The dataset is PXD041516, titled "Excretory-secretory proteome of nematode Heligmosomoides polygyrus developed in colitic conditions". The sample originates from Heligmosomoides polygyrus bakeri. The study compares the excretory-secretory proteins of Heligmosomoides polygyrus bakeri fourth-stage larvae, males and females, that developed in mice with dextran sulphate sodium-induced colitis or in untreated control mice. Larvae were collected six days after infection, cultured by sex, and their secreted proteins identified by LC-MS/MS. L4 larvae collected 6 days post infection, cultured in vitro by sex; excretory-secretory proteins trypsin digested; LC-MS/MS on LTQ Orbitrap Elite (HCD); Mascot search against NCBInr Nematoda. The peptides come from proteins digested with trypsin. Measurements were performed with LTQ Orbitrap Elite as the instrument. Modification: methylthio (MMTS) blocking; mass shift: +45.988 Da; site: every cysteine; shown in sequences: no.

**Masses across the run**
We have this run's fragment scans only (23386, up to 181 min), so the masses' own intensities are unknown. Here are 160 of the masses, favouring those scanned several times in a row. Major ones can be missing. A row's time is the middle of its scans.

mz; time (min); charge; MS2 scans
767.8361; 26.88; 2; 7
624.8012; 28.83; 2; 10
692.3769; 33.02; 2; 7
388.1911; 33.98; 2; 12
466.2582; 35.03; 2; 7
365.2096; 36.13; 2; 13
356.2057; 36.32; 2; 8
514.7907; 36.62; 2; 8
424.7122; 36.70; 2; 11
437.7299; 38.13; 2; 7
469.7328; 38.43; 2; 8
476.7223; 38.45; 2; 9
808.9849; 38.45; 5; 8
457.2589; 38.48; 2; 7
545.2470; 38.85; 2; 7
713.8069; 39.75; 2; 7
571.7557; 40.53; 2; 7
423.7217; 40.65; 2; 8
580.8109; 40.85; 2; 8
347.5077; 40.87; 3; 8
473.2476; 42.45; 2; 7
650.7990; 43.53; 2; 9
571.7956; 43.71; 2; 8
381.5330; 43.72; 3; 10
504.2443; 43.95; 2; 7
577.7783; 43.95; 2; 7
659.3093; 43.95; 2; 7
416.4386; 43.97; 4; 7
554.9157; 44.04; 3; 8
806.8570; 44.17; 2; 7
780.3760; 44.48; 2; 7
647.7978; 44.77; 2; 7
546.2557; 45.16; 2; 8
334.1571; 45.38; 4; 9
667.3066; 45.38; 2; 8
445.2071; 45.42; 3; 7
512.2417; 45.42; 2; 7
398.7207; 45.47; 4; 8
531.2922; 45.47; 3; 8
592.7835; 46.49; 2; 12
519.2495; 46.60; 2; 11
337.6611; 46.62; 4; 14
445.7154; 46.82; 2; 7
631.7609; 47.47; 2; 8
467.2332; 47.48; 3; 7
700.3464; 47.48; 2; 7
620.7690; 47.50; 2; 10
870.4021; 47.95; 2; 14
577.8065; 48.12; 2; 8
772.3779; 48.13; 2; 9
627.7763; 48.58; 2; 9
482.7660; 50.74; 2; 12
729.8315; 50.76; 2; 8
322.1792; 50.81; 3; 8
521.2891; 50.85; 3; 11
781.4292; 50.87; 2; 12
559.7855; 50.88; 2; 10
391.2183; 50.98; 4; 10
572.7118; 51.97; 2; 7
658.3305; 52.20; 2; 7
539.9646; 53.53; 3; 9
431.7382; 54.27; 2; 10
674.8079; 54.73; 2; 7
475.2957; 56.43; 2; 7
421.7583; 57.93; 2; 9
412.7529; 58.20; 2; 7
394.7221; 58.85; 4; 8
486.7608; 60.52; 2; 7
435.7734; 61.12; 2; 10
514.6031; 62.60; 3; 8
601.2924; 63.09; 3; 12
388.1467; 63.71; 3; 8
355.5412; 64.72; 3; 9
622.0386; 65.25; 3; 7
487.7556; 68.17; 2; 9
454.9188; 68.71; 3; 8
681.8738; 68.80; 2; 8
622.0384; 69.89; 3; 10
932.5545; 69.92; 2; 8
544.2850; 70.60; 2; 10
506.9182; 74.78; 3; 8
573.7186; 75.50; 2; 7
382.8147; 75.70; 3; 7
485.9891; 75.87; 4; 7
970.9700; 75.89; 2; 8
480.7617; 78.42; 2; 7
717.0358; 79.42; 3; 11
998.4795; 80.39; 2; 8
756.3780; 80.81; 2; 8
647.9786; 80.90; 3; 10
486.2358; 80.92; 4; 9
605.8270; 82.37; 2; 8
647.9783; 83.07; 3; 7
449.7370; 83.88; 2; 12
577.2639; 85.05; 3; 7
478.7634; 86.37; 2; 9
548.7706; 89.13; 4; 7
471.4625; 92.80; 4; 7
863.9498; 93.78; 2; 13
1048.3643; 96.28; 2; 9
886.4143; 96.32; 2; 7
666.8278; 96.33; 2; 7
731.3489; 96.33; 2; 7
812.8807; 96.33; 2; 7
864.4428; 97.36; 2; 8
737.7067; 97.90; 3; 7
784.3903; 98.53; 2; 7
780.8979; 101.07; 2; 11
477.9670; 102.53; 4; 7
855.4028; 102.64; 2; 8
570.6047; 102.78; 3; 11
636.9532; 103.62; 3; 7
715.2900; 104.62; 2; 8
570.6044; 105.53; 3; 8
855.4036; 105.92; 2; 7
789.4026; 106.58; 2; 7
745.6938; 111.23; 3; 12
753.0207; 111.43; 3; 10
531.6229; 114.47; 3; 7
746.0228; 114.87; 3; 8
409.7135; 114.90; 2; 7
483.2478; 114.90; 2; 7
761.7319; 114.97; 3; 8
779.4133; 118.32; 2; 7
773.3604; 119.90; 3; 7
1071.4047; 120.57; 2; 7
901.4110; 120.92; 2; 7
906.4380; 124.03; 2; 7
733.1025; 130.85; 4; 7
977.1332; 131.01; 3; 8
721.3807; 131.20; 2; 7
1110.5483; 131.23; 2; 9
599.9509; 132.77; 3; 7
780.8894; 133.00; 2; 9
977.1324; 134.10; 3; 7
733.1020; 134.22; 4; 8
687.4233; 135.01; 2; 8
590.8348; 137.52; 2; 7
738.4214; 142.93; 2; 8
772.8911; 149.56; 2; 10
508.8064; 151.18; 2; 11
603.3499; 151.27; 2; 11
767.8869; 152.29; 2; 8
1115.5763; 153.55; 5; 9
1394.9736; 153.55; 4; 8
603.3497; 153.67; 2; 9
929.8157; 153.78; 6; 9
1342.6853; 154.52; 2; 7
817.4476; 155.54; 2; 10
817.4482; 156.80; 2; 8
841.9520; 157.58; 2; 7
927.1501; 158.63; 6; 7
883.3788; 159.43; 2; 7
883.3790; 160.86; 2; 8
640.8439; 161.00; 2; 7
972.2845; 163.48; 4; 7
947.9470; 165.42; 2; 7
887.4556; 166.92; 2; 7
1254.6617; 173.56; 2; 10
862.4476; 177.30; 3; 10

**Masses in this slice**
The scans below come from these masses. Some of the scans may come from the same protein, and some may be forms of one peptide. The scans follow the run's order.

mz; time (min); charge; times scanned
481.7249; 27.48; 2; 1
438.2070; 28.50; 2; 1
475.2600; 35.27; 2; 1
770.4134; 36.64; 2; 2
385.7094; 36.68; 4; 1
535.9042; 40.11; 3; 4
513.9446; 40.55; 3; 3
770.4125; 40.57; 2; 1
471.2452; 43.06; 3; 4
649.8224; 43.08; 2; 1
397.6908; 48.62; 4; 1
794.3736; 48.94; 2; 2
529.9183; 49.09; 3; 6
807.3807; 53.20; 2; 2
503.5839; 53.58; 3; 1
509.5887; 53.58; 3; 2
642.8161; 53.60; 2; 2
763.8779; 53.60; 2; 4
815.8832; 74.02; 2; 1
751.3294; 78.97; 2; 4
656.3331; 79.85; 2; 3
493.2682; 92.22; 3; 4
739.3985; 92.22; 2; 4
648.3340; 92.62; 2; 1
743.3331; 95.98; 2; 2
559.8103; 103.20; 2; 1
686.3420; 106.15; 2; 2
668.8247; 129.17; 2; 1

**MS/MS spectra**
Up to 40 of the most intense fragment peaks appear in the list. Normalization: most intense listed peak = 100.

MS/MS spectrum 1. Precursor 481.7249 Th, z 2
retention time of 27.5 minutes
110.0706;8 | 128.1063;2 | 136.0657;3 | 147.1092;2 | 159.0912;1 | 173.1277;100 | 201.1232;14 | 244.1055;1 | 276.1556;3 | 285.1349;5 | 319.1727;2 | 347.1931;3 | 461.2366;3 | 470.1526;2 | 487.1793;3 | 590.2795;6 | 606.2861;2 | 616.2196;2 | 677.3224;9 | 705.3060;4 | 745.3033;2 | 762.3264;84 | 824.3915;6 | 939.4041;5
Assignment: SIGDENAEK
P(correct): 0.99
Alternatives: none
Interpreted peaks: a2 (173.1277) | y7 (762.3264) | b2 (201.1232) | y5 (590.2795) | y6 (705.3060) | y4 (461.2366) | y3 (347.1931) | y2 (276.1556) | y7-NH3 (745.3033)

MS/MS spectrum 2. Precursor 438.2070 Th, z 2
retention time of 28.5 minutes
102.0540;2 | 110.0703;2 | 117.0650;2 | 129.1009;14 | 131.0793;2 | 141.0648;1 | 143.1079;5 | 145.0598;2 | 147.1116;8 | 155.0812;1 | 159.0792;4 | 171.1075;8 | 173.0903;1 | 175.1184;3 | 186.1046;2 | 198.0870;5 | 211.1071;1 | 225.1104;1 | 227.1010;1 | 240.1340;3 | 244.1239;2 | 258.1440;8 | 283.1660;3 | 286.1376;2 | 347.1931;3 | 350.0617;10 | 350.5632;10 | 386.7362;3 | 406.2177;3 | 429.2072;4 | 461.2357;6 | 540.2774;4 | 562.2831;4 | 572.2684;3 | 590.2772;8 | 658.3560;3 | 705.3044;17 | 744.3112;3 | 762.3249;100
Relative to scan 1, the neutral mass is about 87.04 Da lighter. Recurring here: that scan's y3, y4, y5, y6 and y7.
Assignment: IGDENAEK
P(correct): 0.99
Alternatives: none
Interpreted peaks: y7 (762.3249) | y6 (705.3044) | y1-H2O (129.1009) | y1 (147.1116) | a3 (258.1440) | y5 (590.2772) | y4 (461.2357) | precursor-H2O++ (429.2072) | y7-H2O (744.3112) | y3 (347.1931) | y5-H2O (572.2684) | immonium E (102.0540) | b3 (286.1376)

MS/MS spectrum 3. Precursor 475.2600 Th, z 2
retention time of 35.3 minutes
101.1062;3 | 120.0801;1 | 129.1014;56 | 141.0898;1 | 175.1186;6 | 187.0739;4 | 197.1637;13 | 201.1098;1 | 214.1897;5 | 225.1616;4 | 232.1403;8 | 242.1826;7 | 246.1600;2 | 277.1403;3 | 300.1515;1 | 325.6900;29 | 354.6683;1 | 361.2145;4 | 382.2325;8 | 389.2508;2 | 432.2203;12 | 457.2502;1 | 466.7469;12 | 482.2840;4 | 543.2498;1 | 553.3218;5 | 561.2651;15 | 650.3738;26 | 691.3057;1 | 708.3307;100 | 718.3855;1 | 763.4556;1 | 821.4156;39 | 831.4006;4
Assignment: KIFEAEGR
P(correct): 0.99
Alternatives: none
Interpreted peaks: y6 (708.3307) | y7 (821.4156) | y5 (561.2651) | y4 (432.2203) | precursor-NH3++ (466.7469) | y2 (232.1403) | b2 (242.1826) | y1 (175.1186) | a2 (214.1897) | b2-NH3 (225.1616) | a1 (101.1062) | b3 (389.2508) | immonium F (120.0801) | y6-NH3 (691.3057) | y6++ (354.6683) | y5-H2O (543.2498) | b6 (718.3855)

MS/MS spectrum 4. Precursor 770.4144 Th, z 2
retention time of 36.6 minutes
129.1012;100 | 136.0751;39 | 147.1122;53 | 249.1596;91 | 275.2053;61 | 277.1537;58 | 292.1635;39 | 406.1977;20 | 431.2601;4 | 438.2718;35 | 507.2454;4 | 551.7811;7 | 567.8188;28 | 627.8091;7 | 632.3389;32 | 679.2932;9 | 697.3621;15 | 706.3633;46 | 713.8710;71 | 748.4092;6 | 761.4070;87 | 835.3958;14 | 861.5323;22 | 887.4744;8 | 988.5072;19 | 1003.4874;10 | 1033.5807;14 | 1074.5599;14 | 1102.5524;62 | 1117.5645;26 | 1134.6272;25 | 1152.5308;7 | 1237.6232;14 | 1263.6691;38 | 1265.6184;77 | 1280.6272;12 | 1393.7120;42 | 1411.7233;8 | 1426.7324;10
Assignment: IYETGDRPAVYKK
P(correct): 0.99
Alternatives: none
Interpreted peaks: y1-H2O (129.1012) | a2 (249.1596) | precursor-H2O++ (761.4070) | b11 (1265.6184) | y12++ (713.8710) | b10 (1102.5524) | y2 (275.2053) | b2 (277.1537) | y1 (147.1122) | b12 (1393.7120) | immonium Y (136.0751) | internal YK (292.1635) | y11 (1263.6691) | y3 (438.2718) | y11++ (632.3389) | y10++ (567.8188) | y10 (1134.6272) | y7 (861.5323) | b3 (406.1977) | b12++ (697.3621) | a11 (1237.6232) | a10 (1074.5599) | y9 (1033.5807) | b7 (835.3958) | y12 (1426.7324) | b9 (1003.4874) | b6 (679.2932) | b10++ (551.7811) | b4 (507.2454)

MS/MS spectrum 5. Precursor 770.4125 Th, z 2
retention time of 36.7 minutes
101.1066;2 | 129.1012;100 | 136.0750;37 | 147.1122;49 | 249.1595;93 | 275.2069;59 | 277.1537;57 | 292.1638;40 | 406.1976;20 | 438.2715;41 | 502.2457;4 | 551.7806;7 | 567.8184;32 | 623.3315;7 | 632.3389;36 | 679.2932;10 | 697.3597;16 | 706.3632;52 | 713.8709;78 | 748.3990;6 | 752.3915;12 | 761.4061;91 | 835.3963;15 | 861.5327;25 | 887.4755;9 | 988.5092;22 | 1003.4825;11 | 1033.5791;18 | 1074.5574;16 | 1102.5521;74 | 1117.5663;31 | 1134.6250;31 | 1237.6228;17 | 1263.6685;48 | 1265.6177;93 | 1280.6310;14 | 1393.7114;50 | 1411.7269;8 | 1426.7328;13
The same precursor as scan 4 and at about the same time. Shared peaks include that scan's y7, y9, y10, y10++, y11, y11++, y12 and y12++.
Assignment: IYETGDRPAVYKK
P(correct): 0.99
Alternatives: none
Interpreted peaks: y1-H2O (129.1012) | b11 (1265.6177) | a2 (249.1595) | precursor-H2O++ (761.4061) | y12++ (713.8709) | b10 (1102.5521) | y2 (275.2069) | b2 (277.1537) | b12 (1393.7114) | y1 (147.1122) | y11 (1263.6685) | y3 (438.2715) | internal YK (292.1638) | immonium Y (136.0750) | y11++ (632.3389) | y10++ (567.8184) | y10 (1134.6250) | y7 (861.5327) | b3 (406.1976) | y9 (1033.5791) | a11 (1237.6228) | a10 (1074.5574) | b12++ (697.3597) | b7 (835.3963) | y12 (1426.7328) | b9 (1003.4825) | b6 (679.2932) | b10++ (551.7806) | y11-H2O++ (623.3315) | b9++ (502.2457) | immonium K (101.1066)

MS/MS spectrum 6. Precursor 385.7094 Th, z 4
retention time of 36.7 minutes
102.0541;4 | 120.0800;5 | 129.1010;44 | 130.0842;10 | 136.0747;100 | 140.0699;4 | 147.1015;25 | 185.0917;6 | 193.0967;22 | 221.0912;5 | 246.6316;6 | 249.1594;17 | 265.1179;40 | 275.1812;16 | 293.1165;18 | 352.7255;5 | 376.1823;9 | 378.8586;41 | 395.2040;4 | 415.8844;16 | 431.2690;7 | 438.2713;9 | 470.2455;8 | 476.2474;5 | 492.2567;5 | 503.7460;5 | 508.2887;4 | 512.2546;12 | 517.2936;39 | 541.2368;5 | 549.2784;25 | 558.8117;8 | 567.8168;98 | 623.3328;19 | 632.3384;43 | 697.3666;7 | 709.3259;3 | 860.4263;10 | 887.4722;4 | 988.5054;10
The same neutral mass as scan 5, in a different charge state and at about the same time. Recurring here: that scan's y3, y10++ and y11++.
Assignment: IYETGDRPAVYKK
P(correct): 0.99
Alternatives: none
Interpreted peaks: immonium Y (136.0747) | y10++ (567.8168) | y1-H2O (129.1010) | y11++ (632.3384) | y9++ (517.2936) | y11-H2O++ (623.3328) | a2 (249.1594) | y1-NH3 (130.0842) | y3 (438.2713) | y10-H2O++ (558.8117) | y7++ (431.2690) | y12+++ (476.2474) | immonium E (102.0541) | y9-H2O++ (508.2887)

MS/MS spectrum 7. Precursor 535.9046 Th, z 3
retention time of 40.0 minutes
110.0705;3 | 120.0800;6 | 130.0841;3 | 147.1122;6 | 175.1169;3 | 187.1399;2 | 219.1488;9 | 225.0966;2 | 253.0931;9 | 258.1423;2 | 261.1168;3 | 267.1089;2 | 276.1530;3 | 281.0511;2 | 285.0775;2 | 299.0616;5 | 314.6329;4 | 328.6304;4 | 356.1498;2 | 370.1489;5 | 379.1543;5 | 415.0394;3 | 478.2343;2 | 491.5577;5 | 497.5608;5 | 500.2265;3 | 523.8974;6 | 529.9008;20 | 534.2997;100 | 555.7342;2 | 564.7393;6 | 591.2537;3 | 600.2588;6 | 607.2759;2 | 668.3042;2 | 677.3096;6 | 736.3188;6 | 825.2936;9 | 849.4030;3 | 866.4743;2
Assignment: DHHEHTLEEAMEK
P(correct): 0.99
Alternatives: none
Interpreted peaks: precursor-H2O+++ (529.9008) | b2 (253.0931) | b10++ (600.2588) | b9++ (564.7393) | y11++ (677.3096) | y1 (147.1122) | y6 (736.3188) | b6++ (379.1543) | b6-H2O++ (370.1489) | y12+++ (497.5608) | b5++ (328.6304) | y7 (849.4030) | b10-H2O++ (591.2537) | immonium H (110.0705) | y1-NH3 (130.0841) | y2 (276.1530) | y11-H2O++ (668.3042) | a2 (225.0966) | y2-H2O (258.1423) | b9-H2O++ (555.7342) | y5 (607.2759) | y4 (478.2343)

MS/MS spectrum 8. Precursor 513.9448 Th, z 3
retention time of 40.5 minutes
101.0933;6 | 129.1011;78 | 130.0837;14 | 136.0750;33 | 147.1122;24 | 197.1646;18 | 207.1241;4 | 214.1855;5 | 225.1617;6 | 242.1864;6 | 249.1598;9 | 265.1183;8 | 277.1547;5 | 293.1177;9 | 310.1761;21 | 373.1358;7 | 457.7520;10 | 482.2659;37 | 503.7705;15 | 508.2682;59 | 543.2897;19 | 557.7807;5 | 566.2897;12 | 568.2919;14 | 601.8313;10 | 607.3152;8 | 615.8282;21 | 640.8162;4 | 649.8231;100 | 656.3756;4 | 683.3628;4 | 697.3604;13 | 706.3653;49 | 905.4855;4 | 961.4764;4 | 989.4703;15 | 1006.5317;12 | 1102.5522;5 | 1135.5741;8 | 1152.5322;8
Assignment: KIYETGDRPAVYK
P(correct): 0.99
Alternatives: none
Interpreted peaks: y11++ (649.8231) | y1-H2O (129.1011) | precursor-NH3+++ (508.2682) | y12++ (706.3653) | immonium Y (136.0750) | y1 (147.1122) | b11++ (615.8282) | y2 (310.1761) | y9++ (503.7705) | y10++ (568.2919) | b12++ (697.3604) | b10++ (566.2897) | y9 (1006.5317) | internal IY-CO (249.1598) | y10 (1135.5741) | b11-NH3++ (607.3152) | b2-NH3 (225.1617) | b2 (242.1864) | internal IY (277.1547) | b10-NH3++ (557.7807) | y11-H2O++ (640.8162) | y8 (905.4855)

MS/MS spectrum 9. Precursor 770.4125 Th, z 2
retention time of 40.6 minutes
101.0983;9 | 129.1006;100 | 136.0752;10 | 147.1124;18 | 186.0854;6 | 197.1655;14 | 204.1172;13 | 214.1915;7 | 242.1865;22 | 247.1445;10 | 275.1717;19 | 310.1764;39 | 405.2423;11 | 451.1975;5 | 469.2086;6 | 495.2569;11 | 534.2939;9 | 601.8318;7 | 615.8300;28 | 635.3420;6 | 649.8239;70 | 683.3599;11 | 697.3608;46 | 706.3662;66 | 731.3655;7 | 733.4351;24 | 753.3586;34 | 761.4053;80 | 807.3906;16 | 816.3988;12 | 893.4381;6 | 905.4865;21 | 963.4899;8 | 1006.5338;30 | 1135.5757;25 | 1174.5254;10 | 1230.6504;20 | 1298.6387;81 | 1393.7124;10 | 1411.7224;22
The same neutral mass as scan 8, at another charge and at about the same time. The peaks in common include scan 8's b12++, y1, y2, y8, y9, y10, y11++ and y12++.
Assignment: KIYETGDRPAVYK
P(correct): 0.99
Alternatives: none
Interpreted peaks: y11 (1298.6387) | precursor-H2O++ (761.4053) | y11++ (649.8239) | y12++ (706.3662) | b12++ (697.3608) | y2 (310.1764) | y9 (1006.5338) | b11++ (615.8300) | y10 (1135.5757) | y6 (733.4351) | b2 (242.1865) | y12 (1411.7224) | y8 (905.4865) | b11 (1230.6504) | y1 (147.1124) | b7 (807.3906) | y9-NH3++ (495.2569) | b12 (1393.7124) | immonium Y (136.0752) | b4 (534.2939) | b8 (963.4899) | a2 (214.1915) | b5 (635.3420)

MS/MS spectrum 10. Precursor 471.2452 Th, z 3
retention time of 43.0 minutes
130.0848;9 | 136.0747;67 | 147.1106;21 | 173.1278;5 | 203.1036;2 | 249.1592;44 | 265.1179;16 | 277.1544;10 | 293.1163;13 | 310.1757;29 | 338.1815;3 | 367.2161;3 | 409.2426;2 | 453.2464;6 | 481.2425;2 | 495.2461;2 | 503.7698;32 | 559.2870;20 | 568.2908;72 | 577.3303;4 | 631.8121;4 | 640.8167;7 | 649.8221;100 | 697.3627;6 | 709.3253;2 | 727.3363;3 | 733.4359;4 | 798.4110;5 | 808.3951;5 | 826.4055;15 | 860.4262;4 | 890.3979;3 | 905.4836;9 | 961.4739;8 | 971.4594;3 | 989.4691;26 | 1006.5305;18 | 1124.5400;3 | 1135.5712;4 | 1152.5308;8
Compared with scan 6, this peptide measures about 128.09 Da lighter. Shifted by that mass, divided by the ion's charge: that scan's y3 to 310.1757 (y2 here), y7++ to 367.2161 (y6++ here), y9++ to 453.2464 (y8++ here), y10++ to 503.7698 (y9++ here), y11++ to 568.2908 (y10++ here).
Assignment: IYETGDRPAVYK
P(correct): 0.99
Alternatives: none
Interpreted peaks: y11++ (649.8221) | y10++ (568.2908) | immonium Y (136.0747) | a2 (249.1592) | y9++ (503.7698) | y2 (310.1757) | y1 (147.1106) | y10-H2O++ (559.2870) | y9 (1006.5305) | b2 (277.1544) | y1-NH3 (130.0848) | y8 (905.4836) | y11-H2O++ (640.8167) | y8++ (453.2464) | y6 (733.4359) | y10 (1135.5712) | y5 (577.3303) | y6++ (367.2161) | y3 (409.2426)

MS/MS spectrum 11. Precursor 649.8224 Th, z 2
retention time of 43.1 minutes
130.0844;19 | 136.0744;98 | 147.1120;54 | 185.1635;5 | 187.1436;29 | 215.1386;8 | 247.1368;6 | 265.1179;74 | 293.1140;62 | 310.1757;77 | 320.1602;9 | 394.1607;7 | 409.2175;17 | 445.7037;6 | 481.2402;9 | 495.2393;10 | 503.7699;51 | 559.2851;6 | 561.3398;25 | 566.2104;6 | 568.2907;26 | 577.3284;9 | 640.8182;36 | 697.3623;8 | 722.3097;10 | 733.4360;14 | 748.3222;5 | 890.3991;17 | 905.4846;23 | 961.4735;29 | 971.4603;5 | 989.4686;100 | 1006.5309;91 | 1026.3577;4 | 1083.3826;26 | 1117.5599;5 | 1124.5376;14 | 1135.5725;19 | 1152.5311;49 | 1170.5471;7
Against scan 10, the neutral mass is about 113.08 Da lighter. Recurring here: scan 10's y2, y5, y6, y8, y9, y9++, y10 and y10++.
Assignment: YETGDRPAVYK
P(correct): 0.99
Alternatives: none
Interpreted peaks: b9 (989.4686) | immonium Y (136.0744) | y9 (1006.5309) | y2 (310.1757) | a2 (265.1179) | b2 (293.1140) | y1 (147.1120) | y9++ (503.7699) | b10 (1152.5311) | precursor-H2O++ (640.8182) | a9 (961.4735) | y10++ (568.2907) | y8 (905.4846) | y10 (1135.5725) | y1-NH3 (130.0844) | b8 (890.3991) | a10 (1124.5376) | y6 (733.4360) | b6 (722.3097) | b9++ (495.2393) | y5 (577.3284) | b3 (394.1607) | y10-H2O++ (559.2851) | b8++ (445.7037) | b5 (566.2104) | b9-H2O (971.4603) | y10-H2O (1117.5599)

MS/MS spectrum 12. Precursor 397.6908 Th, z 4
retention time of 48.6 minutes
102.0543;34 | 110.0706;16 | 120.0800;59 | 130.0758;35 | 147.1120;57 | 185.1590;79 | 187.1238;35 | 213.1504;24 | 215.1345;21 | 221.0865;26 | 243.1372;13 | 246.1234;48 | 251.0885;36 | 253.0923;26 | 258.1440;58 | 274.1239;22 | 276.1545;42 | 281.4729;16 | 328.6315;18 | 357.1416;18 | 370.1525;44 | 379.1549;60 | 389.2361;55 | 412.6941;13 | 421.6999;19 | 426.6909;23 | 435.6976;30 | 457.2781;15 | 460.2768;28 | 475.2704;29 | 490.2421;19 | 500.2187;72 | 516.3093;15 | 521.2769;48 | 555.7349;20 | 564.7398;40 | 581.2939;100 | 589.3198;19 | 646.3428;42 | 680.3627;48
Assignment: DHHEHTLEEALEK
P(correct): 0.99
Alternatives: none
Interpreted peaks: b8++ (500.2187) | b6++ (379.1549) | y2-H2O (258.1440) | y1 (147.1120) | y3 (389.2361) | b6-H2O++ (370.1525) | y2 (276.1545) | b9++ (564.7398) | immonium E (102.0543) | b7++ (435.6976) | y4 (460.2768) | b2 (253.0923) | b7-H2O++ (426.6909) | b9-H2O++ (555.7349) | y5 (589.3198) | b5++ (328.6315) | immonium H (110.0706)

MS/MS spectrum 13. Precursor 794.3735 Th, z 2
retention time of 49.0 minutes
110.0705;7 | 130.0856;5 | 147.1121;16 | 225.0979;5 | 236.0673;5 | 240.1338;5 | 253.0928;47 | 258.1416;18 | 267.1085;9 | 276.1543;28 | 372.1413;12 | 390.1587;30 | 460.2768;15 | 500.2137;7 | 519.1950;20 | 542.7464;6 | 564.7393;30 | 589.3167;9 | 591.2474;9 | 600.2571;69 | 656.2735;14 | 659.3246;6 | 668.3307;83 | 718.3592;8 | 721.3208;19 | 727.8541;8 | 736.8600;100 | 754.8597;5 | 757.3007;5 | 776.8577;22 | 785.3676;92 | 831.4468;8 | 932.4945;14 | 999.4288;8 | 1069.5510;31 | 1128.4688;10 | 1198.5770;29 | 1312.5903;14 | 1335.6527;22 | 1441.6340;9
The same neutral mass as scan 12, in a different charge state and at about the same time. Recurring here: that scan's b2, b8++, b9++, y1, y2, y4 and y5.
Assignment: DHHEHTLEEALEK
P(correct): 0.99
Alternatives: none
Interpreted peaks: y12++ (736.8600) | precursor-H2O++ (785.3676) | y11++ (668.3307) | b10++ (600.2571) | b2 (253.0928) | y9 (1069.5510) | b9++ (564.7393) | y2 (276.1543) | y11 (1335.6527) | b4 (519.1950) | b12++ (721.3208) | y2-H2O (258.1416) | y1 (147.1121) | y4 (460.2768) | y8 (932.4945) | b11 (1312.5903) | b3-H2O (372.1413) | b9 (1128.4688) | b10-H2O++ (591.2474) | internal HE (267.1085) | y5 (589.3167) | b12 (1441.6340) | y12-H2O++ (727.8541) | y6 (718.3592) | b8 (999.4288) | y7 (831.4468) | b8++ (500.2137) | immonium H (110.0705) | y11-H2O++ (659.3246) | b6 (757.3007) | y1-NH3 (130.0856) | a2 (225.0979)

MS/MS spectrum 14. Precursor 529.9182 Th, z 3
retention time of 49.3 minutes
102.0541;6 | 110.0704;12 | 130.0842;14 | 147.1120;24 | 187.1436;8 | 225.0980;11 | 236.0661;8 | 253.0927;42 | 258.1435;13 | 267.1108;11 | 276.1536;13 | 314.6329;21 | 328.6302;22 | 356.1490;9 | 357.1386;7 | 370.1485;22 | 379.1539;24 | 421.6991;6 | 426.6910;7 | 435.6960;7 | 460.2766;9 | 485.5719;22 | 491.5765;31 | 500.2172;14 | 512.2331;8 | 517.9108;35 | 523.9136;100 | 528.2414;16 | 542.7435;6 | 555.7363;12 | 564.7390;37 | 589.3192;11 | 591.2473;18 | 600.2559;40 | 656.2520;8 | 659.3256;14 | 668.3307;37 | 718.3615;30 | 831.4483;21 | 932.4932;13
The same neutral mass as scan 13, at another charge and at about the same time. Shared peaks include that scan's y1, y2, y4, y5, y6, y7, y8 and y11++.
Assignment: DHHEHTLEEALEK
P(correct): 0.99
Alternatives: none
Interpreted peaks: precursor-H2O+++ (523.9136) | b2 (253.0927) | b10++ (600.2559) | b9++ (564.7390) | y11++ (668.3307) | y12+++ (491.5765) | y6 (718.3615) | y1 (147.1120) | b6++ (379.1539) | b6-H2O++ (370.1485) | b5++ (328.6302) | y7 (831.4483) | b10-H2O++ (591.2473) | y1-NH3 (130.0842) | y11-H2O++ (659.3256) | b8++ (500.2172) | y2 (276.1536) | y2-H2O (258.1435) | y8 (932.4932) | b9-H2O++ (555.7363) | immonium H (110.0704) | internal HE (267.1108) | y5 (589.3192) | a2 (225.0980) | y4 (460.2766) | b5 (656.2520) | b7-H2O++ (426.6910) | b7++ (435.6960) | immonium E (102.0541)

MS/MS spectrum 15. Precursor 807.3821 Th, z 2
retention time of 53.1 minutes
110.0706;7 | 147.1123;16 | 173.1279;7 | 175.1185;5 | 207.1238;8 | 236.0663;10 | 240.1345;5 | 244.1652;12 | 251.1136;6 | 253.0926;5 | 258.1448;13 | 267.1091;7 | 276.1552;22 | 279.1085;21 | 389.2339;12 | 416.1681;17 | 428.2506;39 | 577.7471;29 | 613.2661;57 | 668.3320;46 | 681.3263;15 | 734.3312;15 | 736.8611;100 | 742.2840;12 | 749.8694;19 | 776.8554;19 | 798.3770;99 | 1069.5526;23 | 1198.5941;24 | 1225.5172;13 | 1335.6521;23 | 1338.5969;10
Against scan 12, the neutral mass is about 26.02 Da heavier. Recurring here: that scan's y1, y2 and y3. Shifted by that mass, divided by the ion's charge: scan 12's b2 to 279.1085, b9++ to 577.7471.
Assignment: [Delta:H(2)C(2)]-DHHEHTLEEALEK
P(correct): 0.55
Alternatives: none
Interpreted peaks: y12++ (736.8611) | precursor-H2O++ (798.3770) | b10++ (613.2661) | y11++ (668.3320) | b9++ (577.7471) | y10 (1198.5941) | y11 (1335.6521) | y9 (1069.5526) | y2 (276.1552) | b2 (279.1085) | b3 (416.1681) | y1 (147.1123) | b12++ (734.3312) | b10 (1225.5172) | y2-H2O (258.1448) | y3 (389.2339) | b11 (1338.5969) | immonium H (110.0706) | internal HE (267.1091) | a2 (251.1136)

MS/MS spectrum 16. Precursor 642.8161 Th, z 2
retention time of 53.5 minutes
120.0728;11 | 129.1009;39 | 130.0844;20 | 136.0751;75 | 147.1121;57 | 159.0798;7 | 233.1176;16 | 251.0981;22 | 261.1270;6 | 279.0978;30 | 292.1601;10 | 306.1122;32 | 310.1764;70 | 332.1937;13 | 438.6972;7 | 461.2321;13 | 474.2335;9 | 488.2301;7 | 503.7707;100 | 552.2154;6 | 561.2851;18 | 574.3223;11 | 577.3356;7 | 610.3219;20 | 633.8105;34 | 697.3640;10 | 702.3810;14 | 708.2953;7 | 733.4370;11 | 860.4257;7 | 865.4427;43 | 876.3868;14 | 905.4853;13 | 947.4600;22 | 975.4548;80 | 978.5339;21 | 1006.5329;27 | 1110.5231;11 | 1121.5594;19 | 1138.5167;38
Assignment: YDTGDRPAVYK
P(correct): 0.99
Alternatives: none
Interpreted peaks: y9++ (503.7707) | b9 (975.4548) | immonium Y (136.0751) | y2 (310.1764) | y1 (147.1121) | y1-H2O (129.1009) | b10 (1138.5167) | precursor-H2O++ (633.8105) | b2 (279.0978) | y9 (1006.5329) | a9 (947.4600) | y1-NH3 (130.0844) | y10 (1121.5594) | y10++ (561.2851) | b8 (876.3868) | y8 (905.4853) | a10 (1110.5231) | y6 (733.4370) | b8++ (438.6972) | b9++ (488.2301) | b6 (708.2953) | y5 (577.3356)

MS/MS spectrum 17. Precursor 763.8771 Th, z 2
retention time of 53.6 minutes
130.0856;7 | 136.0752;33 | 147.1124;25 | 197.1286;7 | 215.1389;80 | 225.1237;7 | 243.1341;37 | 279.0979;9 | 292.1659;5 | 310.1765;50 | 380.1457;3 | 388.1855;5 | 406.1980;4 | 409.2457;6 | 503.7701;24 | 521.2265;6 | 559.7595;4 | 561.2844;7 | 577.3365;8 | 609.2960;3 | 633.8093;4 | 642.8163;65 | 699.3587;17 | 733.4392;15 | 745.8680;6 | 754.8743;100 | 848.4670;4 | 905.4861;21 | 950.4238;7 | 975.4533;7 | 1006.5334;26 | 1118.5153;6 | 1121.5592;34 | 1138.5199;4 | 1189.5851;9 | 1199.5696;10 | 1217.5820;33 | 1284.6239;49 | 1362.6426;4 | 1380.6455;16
Relative to scan 16, this peptide measures about 242.12 Da heavier. Shared peaks include scan 16's y2, y5, y6, y8, y9, y9++, y10 and y10++. Moved by the same mass, divided by the ion's charge: scan 16's b2 to 521.2265 (b4 here), b6 to 950.4238 (b8 here), b8 to 1118.5153 (b10 here), b8++ to 559.7595 (b10++ here), b9 to 1217.5820 (b11 here).
Assignment: EIYDTGDRPAVYK
P(correct): 0.99
Alternatives: none
Interpreted peaks: precursor-H2O++ (754.8743) | a2 (215.1389) | y11++ (642.8163) | y2 (310.1765) | y11 (1284.6239) | b2 (243.1341) | y10 (1121.5592) | immonium Y (136.0752) | b11 (1217.5820) | y9 (1006.5334) | y1 (147.1124) | y9++ (503.7701) | y8 (905.4861) | y12++ (699.3587) | b12 (1380.6455) | y6 (733.4392) | b11-H2O (1199.5696) | internal YD (279.0979) | a11 (1189.5851) | y5 (577.3365) | y1-NH3 (130.0856) | b2-H2O (225.1237) | y10++ (561.2844) | b8 (950.4238) | b10 (1118.5153) | b4 (521.2265) | y3 (409.2457) | y2-H2O (292.1659) | b3-H2O (388.1855) | y7 (848.4670) | b12-H2O (1362.6426) | b3 (406.1980) | b10++ (559.7595) | y11-H2O++ (633.8093) | b11++ (609.2960) | internal YDT (380.1457)

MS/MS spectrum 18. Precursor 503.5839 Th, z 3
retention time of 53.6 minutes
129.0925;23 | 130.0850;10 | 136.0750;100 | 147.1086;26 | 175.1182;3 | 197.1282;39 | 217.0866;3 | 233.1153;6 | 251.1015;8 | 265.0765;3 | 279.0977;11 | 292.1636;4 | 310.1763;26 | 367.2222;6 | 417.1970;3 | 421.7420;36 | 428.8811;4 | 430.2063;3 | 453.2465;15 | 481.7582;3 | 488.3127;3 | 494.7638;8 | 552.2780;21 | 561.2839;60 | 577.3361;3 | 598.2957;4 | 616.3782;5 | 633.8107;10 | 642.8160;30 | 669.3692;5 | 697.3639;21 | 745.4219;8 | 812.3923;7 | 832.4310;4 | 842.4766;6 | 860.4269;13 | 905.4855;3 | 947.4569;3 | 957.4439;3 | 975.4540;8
Assignment: no peptide assigned

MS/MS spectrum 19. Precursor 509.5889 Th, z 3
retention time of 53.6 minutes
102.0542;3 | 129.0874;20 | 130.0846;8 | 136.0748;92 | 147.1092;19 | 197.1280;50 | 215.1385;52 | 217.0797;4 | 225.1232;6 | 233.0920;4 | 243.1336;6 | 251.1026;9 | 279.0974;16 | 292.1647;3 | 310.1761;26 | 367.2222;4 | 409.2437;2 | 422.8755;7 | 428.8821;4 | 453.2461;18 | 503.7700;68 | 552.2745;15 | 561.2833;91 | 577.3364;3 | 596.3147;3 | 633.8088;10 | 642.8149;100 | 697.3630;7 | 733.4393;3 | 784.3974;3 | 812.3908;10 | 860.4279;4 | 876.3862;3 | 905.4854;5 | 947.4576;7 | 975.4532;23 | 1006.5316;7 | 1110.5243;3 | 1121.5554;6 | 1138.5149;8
Same neutral mass as scan 17, in a different charge state and at about the same time. The peaks in common include that scan's y5, y6, y8, y9, y9++, y10, y10++ and y11++.
Assignment: EIYDTGDRPAVYK
P(correct): 0.99
Alternatives: none
Interpreted peaks: y11++ (642.8149) | immonium Y (136.0748) | y10++ (561.2833) | y9++ (503.7700) | a2 (215.1385) | y2 (310.1761) | y8++ (453.2461) | internal YD (279.0974) | y10-H2O++ (552.2745) | y11-H2O++ (633.8088) | internal YD-CO (251.1026) | y1-NH3 (130.0846) | y9 (1006.5316) | b2 (243.1336) | b2-H2O (225.1232) | y10 (1121.5554) | y8 (905.4854) | y11+++ (428.8821) | y6++ (367.2222) | y2-H2O (292.1647) | y5 (577.3364) | y6 (733.4393) | a1 (102.0542) | y3 (409.2437)

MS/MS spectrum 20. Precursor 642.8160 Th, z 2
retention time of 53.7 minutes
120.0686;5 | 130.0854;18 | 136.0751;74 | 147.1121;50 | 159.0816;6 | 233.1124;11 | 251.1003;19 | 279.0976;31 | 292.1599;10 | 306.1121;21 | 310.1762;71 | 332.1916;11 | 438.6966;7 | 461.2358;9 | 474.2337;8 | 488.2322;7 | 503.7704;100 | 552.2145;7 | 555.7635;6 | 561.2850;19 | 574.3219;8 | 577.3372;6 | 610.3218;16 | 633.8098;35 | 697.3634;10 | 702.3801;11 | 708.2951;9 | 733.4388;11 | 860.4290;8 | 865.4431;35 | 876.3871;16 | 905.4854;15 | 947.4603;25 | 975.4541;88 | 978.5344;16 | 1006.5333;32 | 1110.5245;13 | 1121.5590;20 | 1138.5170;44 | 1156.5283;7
The same precursor as scan 16 and at about the same time. The peaks in common include scan 16's y2, y5, y6, y8, y9, y9++, y10 and y10++.
Assignment: YDTGDRPAVYK
P(correct): 0.99
Alternatives: none
Interpreted peaks: y9++ (503.7704) | b9 (975.4541) | immonium Y (136.0751) | y2 (310.1762) | y1 (147.1121) | b10 (1138.5170) | precursor-H2O++ (633.8098) | y9 (1006.5333) | b2 (279.0976) | a9 (947.4603) | y10 (1121.5590) | a2 (251.1003) | y10++ (561.2850) | y1-NH3 (130.0854) | b8 (876.3871) | y8 (905.4854) | a10 (1110.5245) | y6 (733.4388) | b6 (708.2951) | b8++ (438.6966) | b9++ (488.2322) | y5 (577.3372)

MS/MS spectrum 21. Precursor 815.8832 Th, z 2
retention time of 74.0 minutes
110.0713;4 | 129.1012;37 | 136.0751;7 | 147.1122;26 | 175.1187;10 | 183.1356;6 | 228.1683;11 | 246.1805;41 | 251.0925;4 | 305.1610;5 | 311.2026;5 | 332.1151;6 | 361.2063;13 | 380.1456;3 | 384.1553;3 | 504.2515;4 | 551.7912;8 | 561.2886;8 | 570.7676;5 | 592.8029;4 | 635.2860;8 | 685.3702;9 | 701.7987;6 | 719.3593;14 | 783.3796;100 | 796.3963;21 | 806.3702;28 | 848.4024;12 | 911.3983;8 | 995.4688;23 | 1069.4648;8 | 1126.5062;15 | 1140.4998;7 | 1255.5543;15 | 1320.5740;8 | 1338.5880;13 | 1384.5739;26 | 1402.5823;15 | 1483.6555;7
Assignment: KVM[Oxidation]EMFESAAEDVK via the M+1 peak
P(correct): 0.99
Alternatives: none
Interpreted peaks: precursor-CH4SO++ (783.3796) | y2 (246.1805) | y1-H2O (129.1012) | precursor-H2O++ (806.3702) | y1 (147.1122) | b12 (1384.5739) | y9 (995.4688) | y12 (1402.5823) | y10 (1126.5062) | y11 (1255.5543) | y7 (719.3593) | y12-CH4SO (1338.5880) | y3 (361.2063) | y8 (848.4024) | b2 (228.1683) | b5 (635.2860) | b12-CH4SO (1320.5740) | b9 (1069.4648) | b7 (911.3983) | y5 (561.2886) | b10 (1140.4998) | b13 (1483.6555) | y12++ (701.7987) | b10++ (570.7676) | b4 (504.2515)

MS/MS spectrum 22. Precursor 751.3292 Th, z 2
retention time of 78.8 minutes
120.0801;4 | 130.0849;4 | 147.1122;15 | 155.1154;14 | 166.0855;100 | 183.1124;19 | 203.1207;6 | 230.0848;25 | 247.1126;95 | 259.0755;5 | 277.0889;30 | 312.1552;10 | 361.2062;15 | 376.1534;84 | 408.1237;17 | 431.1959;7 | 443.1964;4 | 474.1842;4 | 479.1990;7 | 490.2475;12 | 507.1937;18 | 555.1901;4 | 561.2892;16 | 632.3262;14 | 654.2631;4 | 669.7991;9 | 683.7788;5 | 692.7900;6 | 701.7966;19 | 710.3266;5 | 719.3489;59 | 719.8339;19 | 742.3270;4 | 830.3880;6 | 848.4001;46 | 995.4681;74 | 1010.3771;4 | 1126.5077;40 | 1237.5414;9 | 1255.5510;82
Assignment: VM[Oxidation]EMFESAAEDVK
P(correct): 0.99
Alternatives: none
Interpreted peaks: b2 (247.1126) | b3 (376.1534) | y11 (1255.5510) | y9 (995.4681) | y8 (848.4001) | y10 (1126.5077) | y12++ (701.7966) | b2-CH4SO (183.1124) | b4 (507.1937) | internal M[Oxidation]EM (408.1237) | y5 (561.2892) | y3 (361.2062) | y1 (147.1122) | y6 (632.3262) | y4 (490.2475) | b3-CH4SO (312.1552) | y11-H2O (1237.5414) | y12-CH4SO++ (669.7991) | a4 (479.1990) | y12-H2O++ (692.7900) | y8-H2O (830.3880) | b5 (654.2631) | precursor-H2O++ (742.3270) | internal M[Oxidation]EMF (555.1901) | b4-CH4SO (443.1964) | immonium F (120.0801) | y1-NH3 (130.0849)

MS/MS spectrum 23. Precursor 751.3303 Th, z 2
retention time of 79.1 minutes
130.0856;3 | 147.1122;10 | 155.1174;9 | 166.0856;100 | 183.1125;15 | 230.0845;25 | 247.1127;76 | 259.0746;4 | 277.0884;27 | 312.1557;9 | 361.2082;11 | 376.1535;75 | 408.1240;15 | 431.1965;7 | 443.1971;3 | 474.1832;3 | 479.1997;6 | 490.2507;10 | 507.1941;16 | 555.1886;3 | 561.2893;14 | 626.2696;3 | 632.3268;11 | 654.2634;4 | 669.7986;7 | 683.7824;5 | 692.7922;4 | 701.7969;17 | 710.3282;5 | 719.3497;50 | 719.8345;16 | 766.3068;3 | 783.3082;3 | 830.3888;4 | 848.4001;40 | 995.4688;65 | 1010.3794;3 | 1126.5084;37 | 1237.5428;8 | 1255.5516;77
The same precursor as scan 22 and at about the same time. Recurring here: that scan's y4, y5, y6, y8, y9, y10, y11 and y12++.
Assignment: VM[Oxidation]EMFESAAEDVK
P(correct): 0.99
Alternatives: none
Interpreted peaks: y11 (1255.5516) | b2 (247.1127) | b3 (376.1535) | y9 (995.4688) | y8 (848.4001) | y10 (1126.5084) | y12++ (701.7969) | b4 (507.1941) | b2-CH4SO (183.1125) | internal M[Oxidation]EM (408.1240) | y5 (561.2893) | y3 (361.2082) | y6 (632.3268) | y1 (147.1122) | y4 (490.2507) | b3-CH4SO (312.1557) | y11-H2O (1237.5428) | y12-CH4SO++ (669.7986) | a4 (479.1997) | y8-H2O (830.3888) | y12-H2O++ (692.7922) | b5 (654.2634) | b4-CH4SO (443.1971) | a5 (626.2696) | y1-NH3 (130.0856) | b6 (783.3082)

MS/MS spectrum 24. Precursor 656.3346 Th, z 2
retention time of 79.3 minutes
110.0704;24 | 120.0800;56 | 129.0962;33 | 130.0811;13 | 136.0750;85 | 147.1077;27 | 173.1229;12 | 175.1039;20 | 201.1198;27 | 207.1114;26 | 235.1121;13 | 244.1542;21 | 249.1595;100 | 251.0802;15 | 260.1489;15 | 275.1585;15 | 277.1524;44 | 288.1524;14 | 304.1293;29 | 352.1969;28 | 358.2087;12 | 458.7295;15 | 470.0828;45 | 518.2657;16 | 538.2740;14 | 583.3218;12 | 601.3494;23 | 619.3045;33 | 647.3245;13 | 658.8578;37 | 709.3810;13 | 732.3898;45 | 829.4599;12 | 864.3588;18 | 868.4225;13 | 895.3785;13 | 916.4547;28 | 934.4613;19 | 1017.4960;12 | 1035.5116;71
Assignment: YLTW[Oxidation]LTNEQK
P(correct): 0.90
Alternatives: none
Interpreted peaks: a2 (249.1595) | immonium Y (136.0750) | y8 (1035.5116) | y6 (732.3898) | b2 (277.1524) | y5 (619.3045) | internal TW[Oxidation] (304.1293) | y7-H2O (916.4547) | y7 (934.4613) | y7-H2O++ (458.7295) | precursor-H2O++ (647.3245) | y8-H2O (1017.4960)

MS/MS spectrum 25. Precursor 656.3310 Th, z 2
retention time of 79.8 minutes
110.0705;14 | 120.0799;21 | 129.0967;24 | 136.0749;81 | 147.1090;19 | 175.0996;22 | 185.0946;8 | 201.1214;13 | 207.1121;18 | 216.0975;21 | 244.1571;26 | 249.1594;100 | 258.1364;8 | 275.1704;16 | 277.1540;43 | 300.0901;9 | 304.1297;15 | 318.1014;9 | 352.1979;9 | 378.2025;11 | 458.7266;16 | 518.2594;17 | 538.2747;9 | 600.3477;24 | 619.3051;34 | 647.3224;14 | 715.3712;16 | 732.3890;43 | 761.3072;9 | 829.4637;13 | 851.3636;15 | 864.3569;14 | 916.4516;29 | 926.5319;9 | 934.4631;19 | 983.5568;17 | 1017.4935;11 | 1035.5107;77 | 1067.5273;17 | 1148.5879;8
Same precursor as scan 24. The peaks in common include that scan's b2, y5, y6, y7 and y8.
Assignment: YLTW[Oxidation]LTNEQK
P(correct): 0.90
Alternatives: none
Interpreted peaks: a2 (249.1594) | immonium Y (136.0749) | y8 (1035.5107) | b2 (277.1540) | y6 (732.3890) | y5 (619.3051) | y7-H2O (916.4516) | internal TN (216.0975) | y7 (934.4631) | y4 (518.2594) | y7-H2O++ (458.7266) | y2 (275.1704) | internal TW[Oxidation] (304.1297) | precursor-H2O++ (647.3224) | b3 (378.2025) | y8-H2O (1017.4935) | y9 (1148.5879)

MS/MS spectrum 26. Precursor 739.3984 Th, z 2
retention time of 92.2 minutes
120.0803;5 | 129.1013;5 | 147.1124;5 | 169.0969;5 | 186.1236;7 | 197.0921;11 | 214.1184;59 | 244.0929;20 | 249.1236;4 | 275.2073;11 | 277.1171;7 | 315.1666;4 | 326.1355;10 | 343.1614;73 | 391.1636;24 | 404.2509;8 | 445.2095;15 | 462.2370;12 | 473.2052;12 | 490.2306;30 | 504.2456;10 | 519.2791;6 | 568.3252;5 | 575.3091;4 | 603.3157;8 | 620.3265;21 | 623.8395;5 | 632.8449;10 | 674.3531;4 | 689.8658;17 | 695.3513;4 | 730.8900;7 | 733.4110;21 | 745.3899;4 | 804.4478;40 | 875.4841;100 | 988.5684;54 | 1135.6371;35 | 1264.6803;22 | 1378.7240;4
Assignment: VNEFIAAITDEKK
P(correct): 0.99
Alternatives: none
Interpreted peaks: y8 (875.4841) | b3 (343.1614) | b2 (214.1184) | y9 (988.5684) | y7 (804.4478) | y10 (1135.6371) | b4 (490.2306) | internal NEF (391.1636) | y11 (1264.6803) | y5 (620.3265) | y6 (733.4110) | internal NE (244.0929) | y12++ (689.8658) | a4 (462.2370) | b4-NH3 (473.2052) | b2-NH3 (197.0921) | y2 (275.2073) | b3-NH3 (326.1355) | y11++ (632.8449) | internal NEFI (504.2456) | b5 (603.3157) | y3 (404.2509) | internal EF (277.1171) | a2 (186.1236) | precursor-NH3++ (730.8900) | y4 (519.2791) | immonium F (120.0803) | y1-H2O (129.1013) | y1 (147.1124) | y10++ (568.3252) | y11-H2O++ (623.8395) | b7 (745.3899) | b6 (674.3531) | a3 (315.1666) | internal EF-CO (249.1236) | y12 (1378.7240)

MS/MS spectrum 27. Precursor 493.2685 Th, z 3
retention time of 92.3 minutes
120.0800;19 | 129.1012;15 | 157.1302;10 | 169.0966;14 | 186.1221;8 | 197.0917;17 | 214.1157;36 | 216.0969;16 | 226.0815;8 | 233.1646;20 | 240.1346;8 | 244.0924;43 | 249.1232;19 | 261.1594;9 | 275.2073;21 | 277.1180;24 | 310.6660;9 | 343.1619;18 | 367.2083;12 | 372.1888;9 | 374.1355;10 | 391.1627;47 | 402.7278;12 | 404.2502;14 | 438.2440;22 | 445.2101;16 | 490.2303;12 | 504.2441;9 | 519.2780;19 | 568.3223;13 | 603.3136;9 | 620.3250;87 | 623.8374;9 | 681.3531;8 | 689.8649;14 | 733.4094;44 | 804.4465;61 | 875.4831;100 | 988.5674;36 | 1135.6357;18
The same neutral mass as scan 26, at another charge and at about the same time. Recurring here: that scan's y5, y6, y7, y8, y9, y10, y10++ and y12++.
Assignment: VNEFIAAITDEKK
P(correct): 0.99
Alternatives: none
Interpreted peaks: y8 (875.4831) | y5 (620.3250) | y7 (804.4465) | internal NEF (391.1627) | y6 (733.4094) | internal NE (244.0924) | b2 (214.1157) | y9 (988.5674) | internal EF (277.1180) | y8++ (438.2440) | y2 (275.2073) | internal FI-CO (233.1646) | immonium F (120.0800) | y4 (519.2780) | internal EF-CO (249.1232) | y10 (1135.6357) | b3 (343.1619) | b2-NH3 (197.0917) | internal NE-CO (216.0969) | y1-H2O (129.1012) | y3 (404.2502) | y12++ (689.8649) | y10++ (568.3223) | y6++ (367.2083) | y7++ (402.7278) | b4 (490.2303) | internal FI (261.1594) | internal NEFI (504.2441) | y5++ (310.6660) | b5 (603.3136) | y11-H2O++ (623.8374) | y12-NH3++ (681.3531) | internal NE-H2O (226.0815) | a2 (186.1221)

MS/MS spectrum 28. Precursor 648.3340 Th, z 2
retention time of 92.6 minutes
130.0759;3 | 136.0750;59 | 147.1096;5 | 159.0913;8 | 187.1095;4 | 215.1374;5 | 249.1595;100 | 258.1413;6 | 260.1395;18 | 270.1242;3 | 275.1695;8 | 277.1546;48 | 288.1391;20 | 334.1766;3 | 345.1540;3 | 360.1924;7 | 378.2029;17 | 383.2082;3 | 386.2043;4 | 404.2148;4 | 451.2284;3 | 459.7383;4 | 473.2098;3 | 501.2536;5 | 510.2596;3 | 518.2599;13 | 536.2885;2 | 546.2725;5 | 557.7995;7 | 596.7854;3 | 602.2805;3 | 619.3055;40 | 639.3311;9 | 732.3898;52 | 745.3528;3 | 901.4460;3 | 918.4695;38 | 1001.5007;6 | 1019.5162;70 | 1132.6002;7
Relative to scan 25, this peptide measures about 15.99 Da lighter. The peaks in common include scan 25's b2, b3, y2, y4, y5 and y6. Shifted by that mass: scan 25's y7 to 918.4695, y8 to 1019.5162, y9 to 1132.6002.
Assignment: YLTWLTNEQK
P(correct): 0.99
Alternatives: none
Interpreted peaks: a2 (249.1595) | y8 (1019.5162) | immonium Y (136.0750) | y6 (732.3898) | b2 (277.1546) | y5 (619.3055) | y7 (918.4695) | b3 (378.2029) | y4 (518.2599) | precursor-H2O++ (639.3311) | immonium W (159.0913) | y2 (275.1695) | y9 (1132.6002) | b3-H2O (360.1924) | y9-H2O++ (557.7995) | y8-H2O (1001.5007) | b4-H2O (546.2725) | internal LT (215.1374) | y8-H2O++ (501.2536) | y7++ (459.7383) | y3 (404.2148) | y3-H2O (386.2043) | y8++ (510.2596) | y5-NH3 (602.2805) | y7-NH3 (901.4460) | y7-NH3++ (451.2284)

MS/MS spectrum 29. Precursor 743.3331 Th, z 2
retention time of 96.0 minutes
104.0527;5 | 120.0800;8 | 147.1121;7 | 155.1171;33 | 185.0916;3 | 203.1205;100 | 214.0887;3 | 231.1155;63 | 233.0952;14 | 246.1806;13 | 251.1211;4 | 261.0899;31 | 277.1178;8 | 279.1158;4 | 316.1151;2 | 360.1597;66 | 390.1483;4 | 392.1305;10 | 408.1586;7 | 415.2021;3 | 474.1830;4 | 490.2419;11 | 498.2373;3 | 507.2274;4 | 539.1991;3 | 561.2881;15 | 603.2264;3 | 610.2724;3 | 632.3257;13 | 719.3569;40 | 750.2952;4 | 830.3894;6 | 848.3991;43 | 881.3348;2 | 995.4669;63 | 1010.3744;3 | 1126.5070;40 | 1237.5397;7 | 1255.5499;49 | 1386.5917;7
Relative to scan 22, the neutral mass is about 15.99 Da lighter. Shared peaks include that scan's y1, y5, y6, y8, y9, y10 and y11. Shifted by that mass: that scan's b2 to 231.1155, b3 to 360.1597.
Assignment: VMEMFESAAEDVK
P(correct): 0.99
Alternatives: none
Interpreted peaks: a2 (203.1205) | b3 (360.1597) | b2 (231.1155) | y9 (995.4669) | y11 (1255.5499) | y8 (848.3991) | y7 (719.3569) | y10 (1126.5070) | internal ME (261.0899) | y5 (561.2881) | internal ME-CO (233.0952) | y2 (246.1806) | y6 (632.3257) | internal MEM (392.1305) | immonium F (120.0800) | internal FE (277.1178) | y12 (1386.5917) | internal EMF (408.1586) | y11-H2O (1237.5397) | y1 (147.1121) | y8-H2O (830.3894) | immonium M (104.0527) | internal EMF-H2O (390.1483) | internal MF (279.1158) | internal MF-CO (251.1211) | internal MEMF (539.1991) | y9++ (498.2373) | internal AED (316.1151)

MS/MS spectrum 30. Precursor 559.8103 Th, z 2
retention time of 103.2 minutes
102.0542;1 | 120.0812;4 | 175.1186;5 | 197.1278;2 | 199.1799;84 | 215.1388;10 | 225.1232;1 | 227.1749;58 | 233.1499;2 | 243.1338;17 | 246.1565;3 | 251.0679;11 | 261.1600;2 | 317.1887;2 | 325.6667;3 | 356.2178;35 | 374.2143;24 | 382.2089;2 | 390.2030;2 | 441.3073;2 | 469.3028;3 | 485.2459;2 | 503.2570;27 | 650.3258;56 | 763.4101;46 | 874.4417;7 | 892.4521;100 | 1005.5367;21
Assignment: ILELFEGAAR
P(correct): 0.90
Alternatives: none
Interpreted peaks: y8 (892.4521) | a2 (199.1799) | b2 (227.1749) | y6 (650.3258) | y7 (763.4101) | b3 (356.2178) | y5 (503.2570) | y4 (374.2143) | y9 (1005.5367) | internal LE (243.1338) | internal LE-CO (215.1388) | y8-H2O (874.4417) | y1 (175.1186) | immonium F (120.0812) | y6++ (325.6667) | b4 (469.3028) | y2 (246.1565) | internal ELF (390.2030) | internal LF (261.1600) | y5-H2O (485.2459) | a4 (441.3073) | y7++ (382.2089) | immonium E (102.0542) | internal LE-H2O (225.1232)

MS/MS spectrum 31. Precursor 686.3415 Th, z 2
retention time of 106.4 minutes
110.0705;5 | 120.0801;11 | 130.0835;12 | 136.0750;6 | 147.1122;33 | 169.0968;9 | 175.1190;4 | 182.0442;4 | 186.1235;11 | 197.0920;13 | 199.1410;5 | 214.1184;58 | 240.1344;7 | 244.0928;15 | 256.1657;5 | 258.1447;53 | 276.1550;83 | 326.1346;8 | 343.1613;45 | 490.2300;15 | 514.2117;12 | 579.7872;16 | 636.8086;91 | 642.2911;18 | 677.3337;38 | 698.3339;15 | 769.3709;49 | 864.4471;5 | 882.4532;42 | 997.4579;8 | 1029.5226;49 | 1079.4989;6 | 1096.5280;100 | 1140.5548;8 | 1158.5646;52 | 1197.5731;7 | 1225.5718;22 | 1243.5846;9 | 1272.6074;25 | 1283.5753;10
Against scan 26, the neutral mass is about 106.11 Da lighter. Recurring here: scan 26's b2, b3, b4 and y1. Shifted by that mass: that scan's y5 to 514.2117 (y4 here), y7 to 698.3339 (y6 here), y8 to 769.3709 (y7 here), y9 to 882.4532 (y8 here), y10 to 1029.5226 (y9 here).
Assignment: VNEFIAAITDEK plus a sodium ion in place of a proton (+21.982 Da), site not determined
P(correct): 0.90
Alternatives: none
Interpreted peaks: b10 (1096.5280) | y11++ (636.8086) | y2 (276.1550) | b2 (214.1184) | y2-H2O (258.1447) | y10 (1158.5646) | y7 (769.3709) | y9 (1029.5226) | b3 (343.1613) | y8 (882.4532) | precursor-H2O++ (677.3337) | y1 (147.1122) | y11 (1272.6074) | b11 (1225.5718) | y10++ (579.7872) | b4 (490.2300) | y6 (698.3339) | internal NE (244.0928) | b2-NH3 (197.0920) | y4 (514.2117) | immonium F (120.0801) | a2 (186.1235) | b3-NH3 (326.1346) | y10-H2O (1140.5548) | a11 (1197.5731) | b10-NH3 (1079.4989) | internal IAA (256.1657) | y8-H2O (864.4471)

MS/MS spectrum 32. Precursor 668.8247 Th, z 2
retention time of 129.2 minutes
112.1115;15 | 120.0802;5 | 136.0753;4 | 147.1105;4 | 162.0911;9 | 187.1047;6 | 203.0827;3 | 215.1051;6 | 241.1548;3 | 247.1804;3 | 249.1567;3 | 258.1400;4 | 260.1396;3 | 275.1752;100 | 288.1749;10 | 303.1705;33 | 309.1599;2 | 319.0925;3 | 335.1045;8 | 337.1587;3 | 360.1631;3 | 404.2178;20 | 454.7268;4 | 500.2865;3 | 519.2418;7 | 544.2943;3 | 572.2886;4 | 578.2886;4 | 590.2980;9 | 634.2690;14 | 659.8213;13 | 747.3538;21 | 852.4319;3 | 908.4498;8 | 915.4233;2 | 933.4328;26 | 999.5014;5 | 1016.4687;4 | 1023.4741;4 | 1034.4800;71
Assignment: [Delta:H(2)C(2)]-YLTWLDDEQK
P(correct): 0.80
Alternatives: none
Interpreted peaks: y2 (275.1752) | y8 (1034.4800) | b2 (303.1705) | b7 (933.4328) | y6 (747.3538) | b3 (404.2178) | y5 (634.2690) | precursor-H2O++ (659.8213) | a1 (162.0911) | b4 (590.2980) | y4 (519.2418) | y8-H2O (1016.4687) | immonium Y (136.0753) | b4-H2O (572.2886) | y1 (147.1105) | b7-H2O (915.4233)

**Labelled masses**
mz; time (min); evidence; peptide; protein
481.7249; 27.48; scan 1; SIGDENAEK; F-BAR domain-containing protein (A0A3P7ZEG5)
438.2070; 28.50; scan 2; IGDENAEK; F-BAR domain-containing protein (A0A3P7ZEG5)
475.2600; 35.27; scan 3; KIFEAEGR; F-BAR domain-containing protein (A0A3P7ZEG5)
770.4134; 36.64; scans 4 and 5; IYETGDRPAVYKK; F-BAR domain-containing protein (A0A3P7ZEG5)
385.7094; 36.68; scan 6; IYETGDRPAVYKK; F-BAR domain-containing protein (A0A3P7ZEG5)
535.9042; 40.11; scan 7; DHHEHTLEEAMEK; F-BAR domain-containing protein (A0A3P7ZEG5)
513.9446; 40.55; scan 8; KIYETGDRPAVYK; F-BAR domain-containing protein (A0A3P7ZEG5)
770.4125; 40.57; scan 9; KIYETGDRPAVYK; F-BAR domain-containing protein (A0A3P7ZEG5)
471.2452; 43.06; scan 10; IYETGDRPAVYK; F-BAR domain-containing protein (A0A3P7ZEG5)
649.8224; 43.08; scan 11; YETGDRPAVYK; F-BAR domain-containing protein (A0A3P7ZEG5)
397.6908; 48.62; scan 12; DHHEHTLEEALEK; F-BAR domain-containing protein (A0A3P7ZEG5)
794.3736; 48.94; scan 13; DHHEHTLEEALEK; F-BAR domain-containing protein (A0A3P7ZEG5)
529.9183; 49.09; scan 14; DHHEHTLEEALEK; F-BAR domain-containing protein (A0A3P7ZEG5)
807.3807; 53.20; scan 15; [Delta:H(2)C(2)]-DHHEHTLEEALEK (uncertain); F-BAR domain-containing protein (A0A3P7ZEG5), if the peptide is right
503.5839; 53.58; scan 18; unlabelled; -
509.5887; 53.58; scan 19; EIYDTGDRPAVYK; F-BAR domain-containing protein (A0A3P7ZEG5)
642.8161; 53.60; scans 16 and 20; YDTGDRPAVYK; F-BAR domain-containing protein (A0A3P7ZEG5)
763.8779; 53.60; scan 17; EIYDTGDRPAVYK; F-BAR domain-containing protein (A0A3P7ZEG5)
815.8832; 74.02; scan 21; KVM[Oxidation]EMFESAAEDVK via the M+1 peak; F-BAR domain-containing protein (A0A3P7ZEG5)
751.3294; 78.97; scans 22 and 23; VM[Oxidation]EMFESAAEDVK; F-BAR domain-containing protein (A0A3P7ZEG5)
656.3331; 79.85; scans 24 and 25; YLTW[Oxidation]LTNEQK; F-BAR domain-containing protein (A0A3P7ZEG5)
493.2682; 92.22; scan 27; VNEFIAAITDEKK; F-BAR domain-containing protein (A0A3P7ZEG5)
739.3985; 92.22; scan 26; VNEFIAAITDEKK; F-BAR domain-containing protein (A0A3P7ZEG5)
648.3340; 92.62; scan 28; YLTWLTNEQK; F-BAR domain-containing protein (A0A3P7ZEG5)
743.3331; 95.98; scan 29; VMEMFESAAEDVK; F-BAR domain-containing protein (A0A3P7ZEG5)
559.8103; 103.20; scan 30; ILELFEGAAR; F-BAR domain-containing protein (A0A3P7ZEG5)
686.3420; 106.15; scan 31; VNEFIAAITDEK with a sodium ion in place of a proton (+21.982 Da); the site is not settled; F-BAR domain-containing protein (A0A3P7ZEG5)
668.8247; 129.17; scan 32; [Delta:H(2)C(2)]-YLTWLDDEQK (uncertain); F-BAR domain-containing protein (A0A3P7ZEG5), if the peptide is right

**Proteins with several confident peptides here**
- Scans 1, 2, 3, 4, 5, 6, 7, 8, 9, 10, 11, 12, 13, 14, 16, 17, 19, 20, 21, 22, 23, 24, 25, 26, 27, 28, 29, 30 and 31: 17 peptides of F-BAR domain-containing protein (HPBE_LOCUS9834, A0A3P7ZEG5). These scans cover residues 881-889, 907-919, 1103-1110, 1209-1231, 1236-1248, 1250-1259, 1342-1354 and 1369-1395 of its 1629 residues. Scans 15 and 32 may belong here too.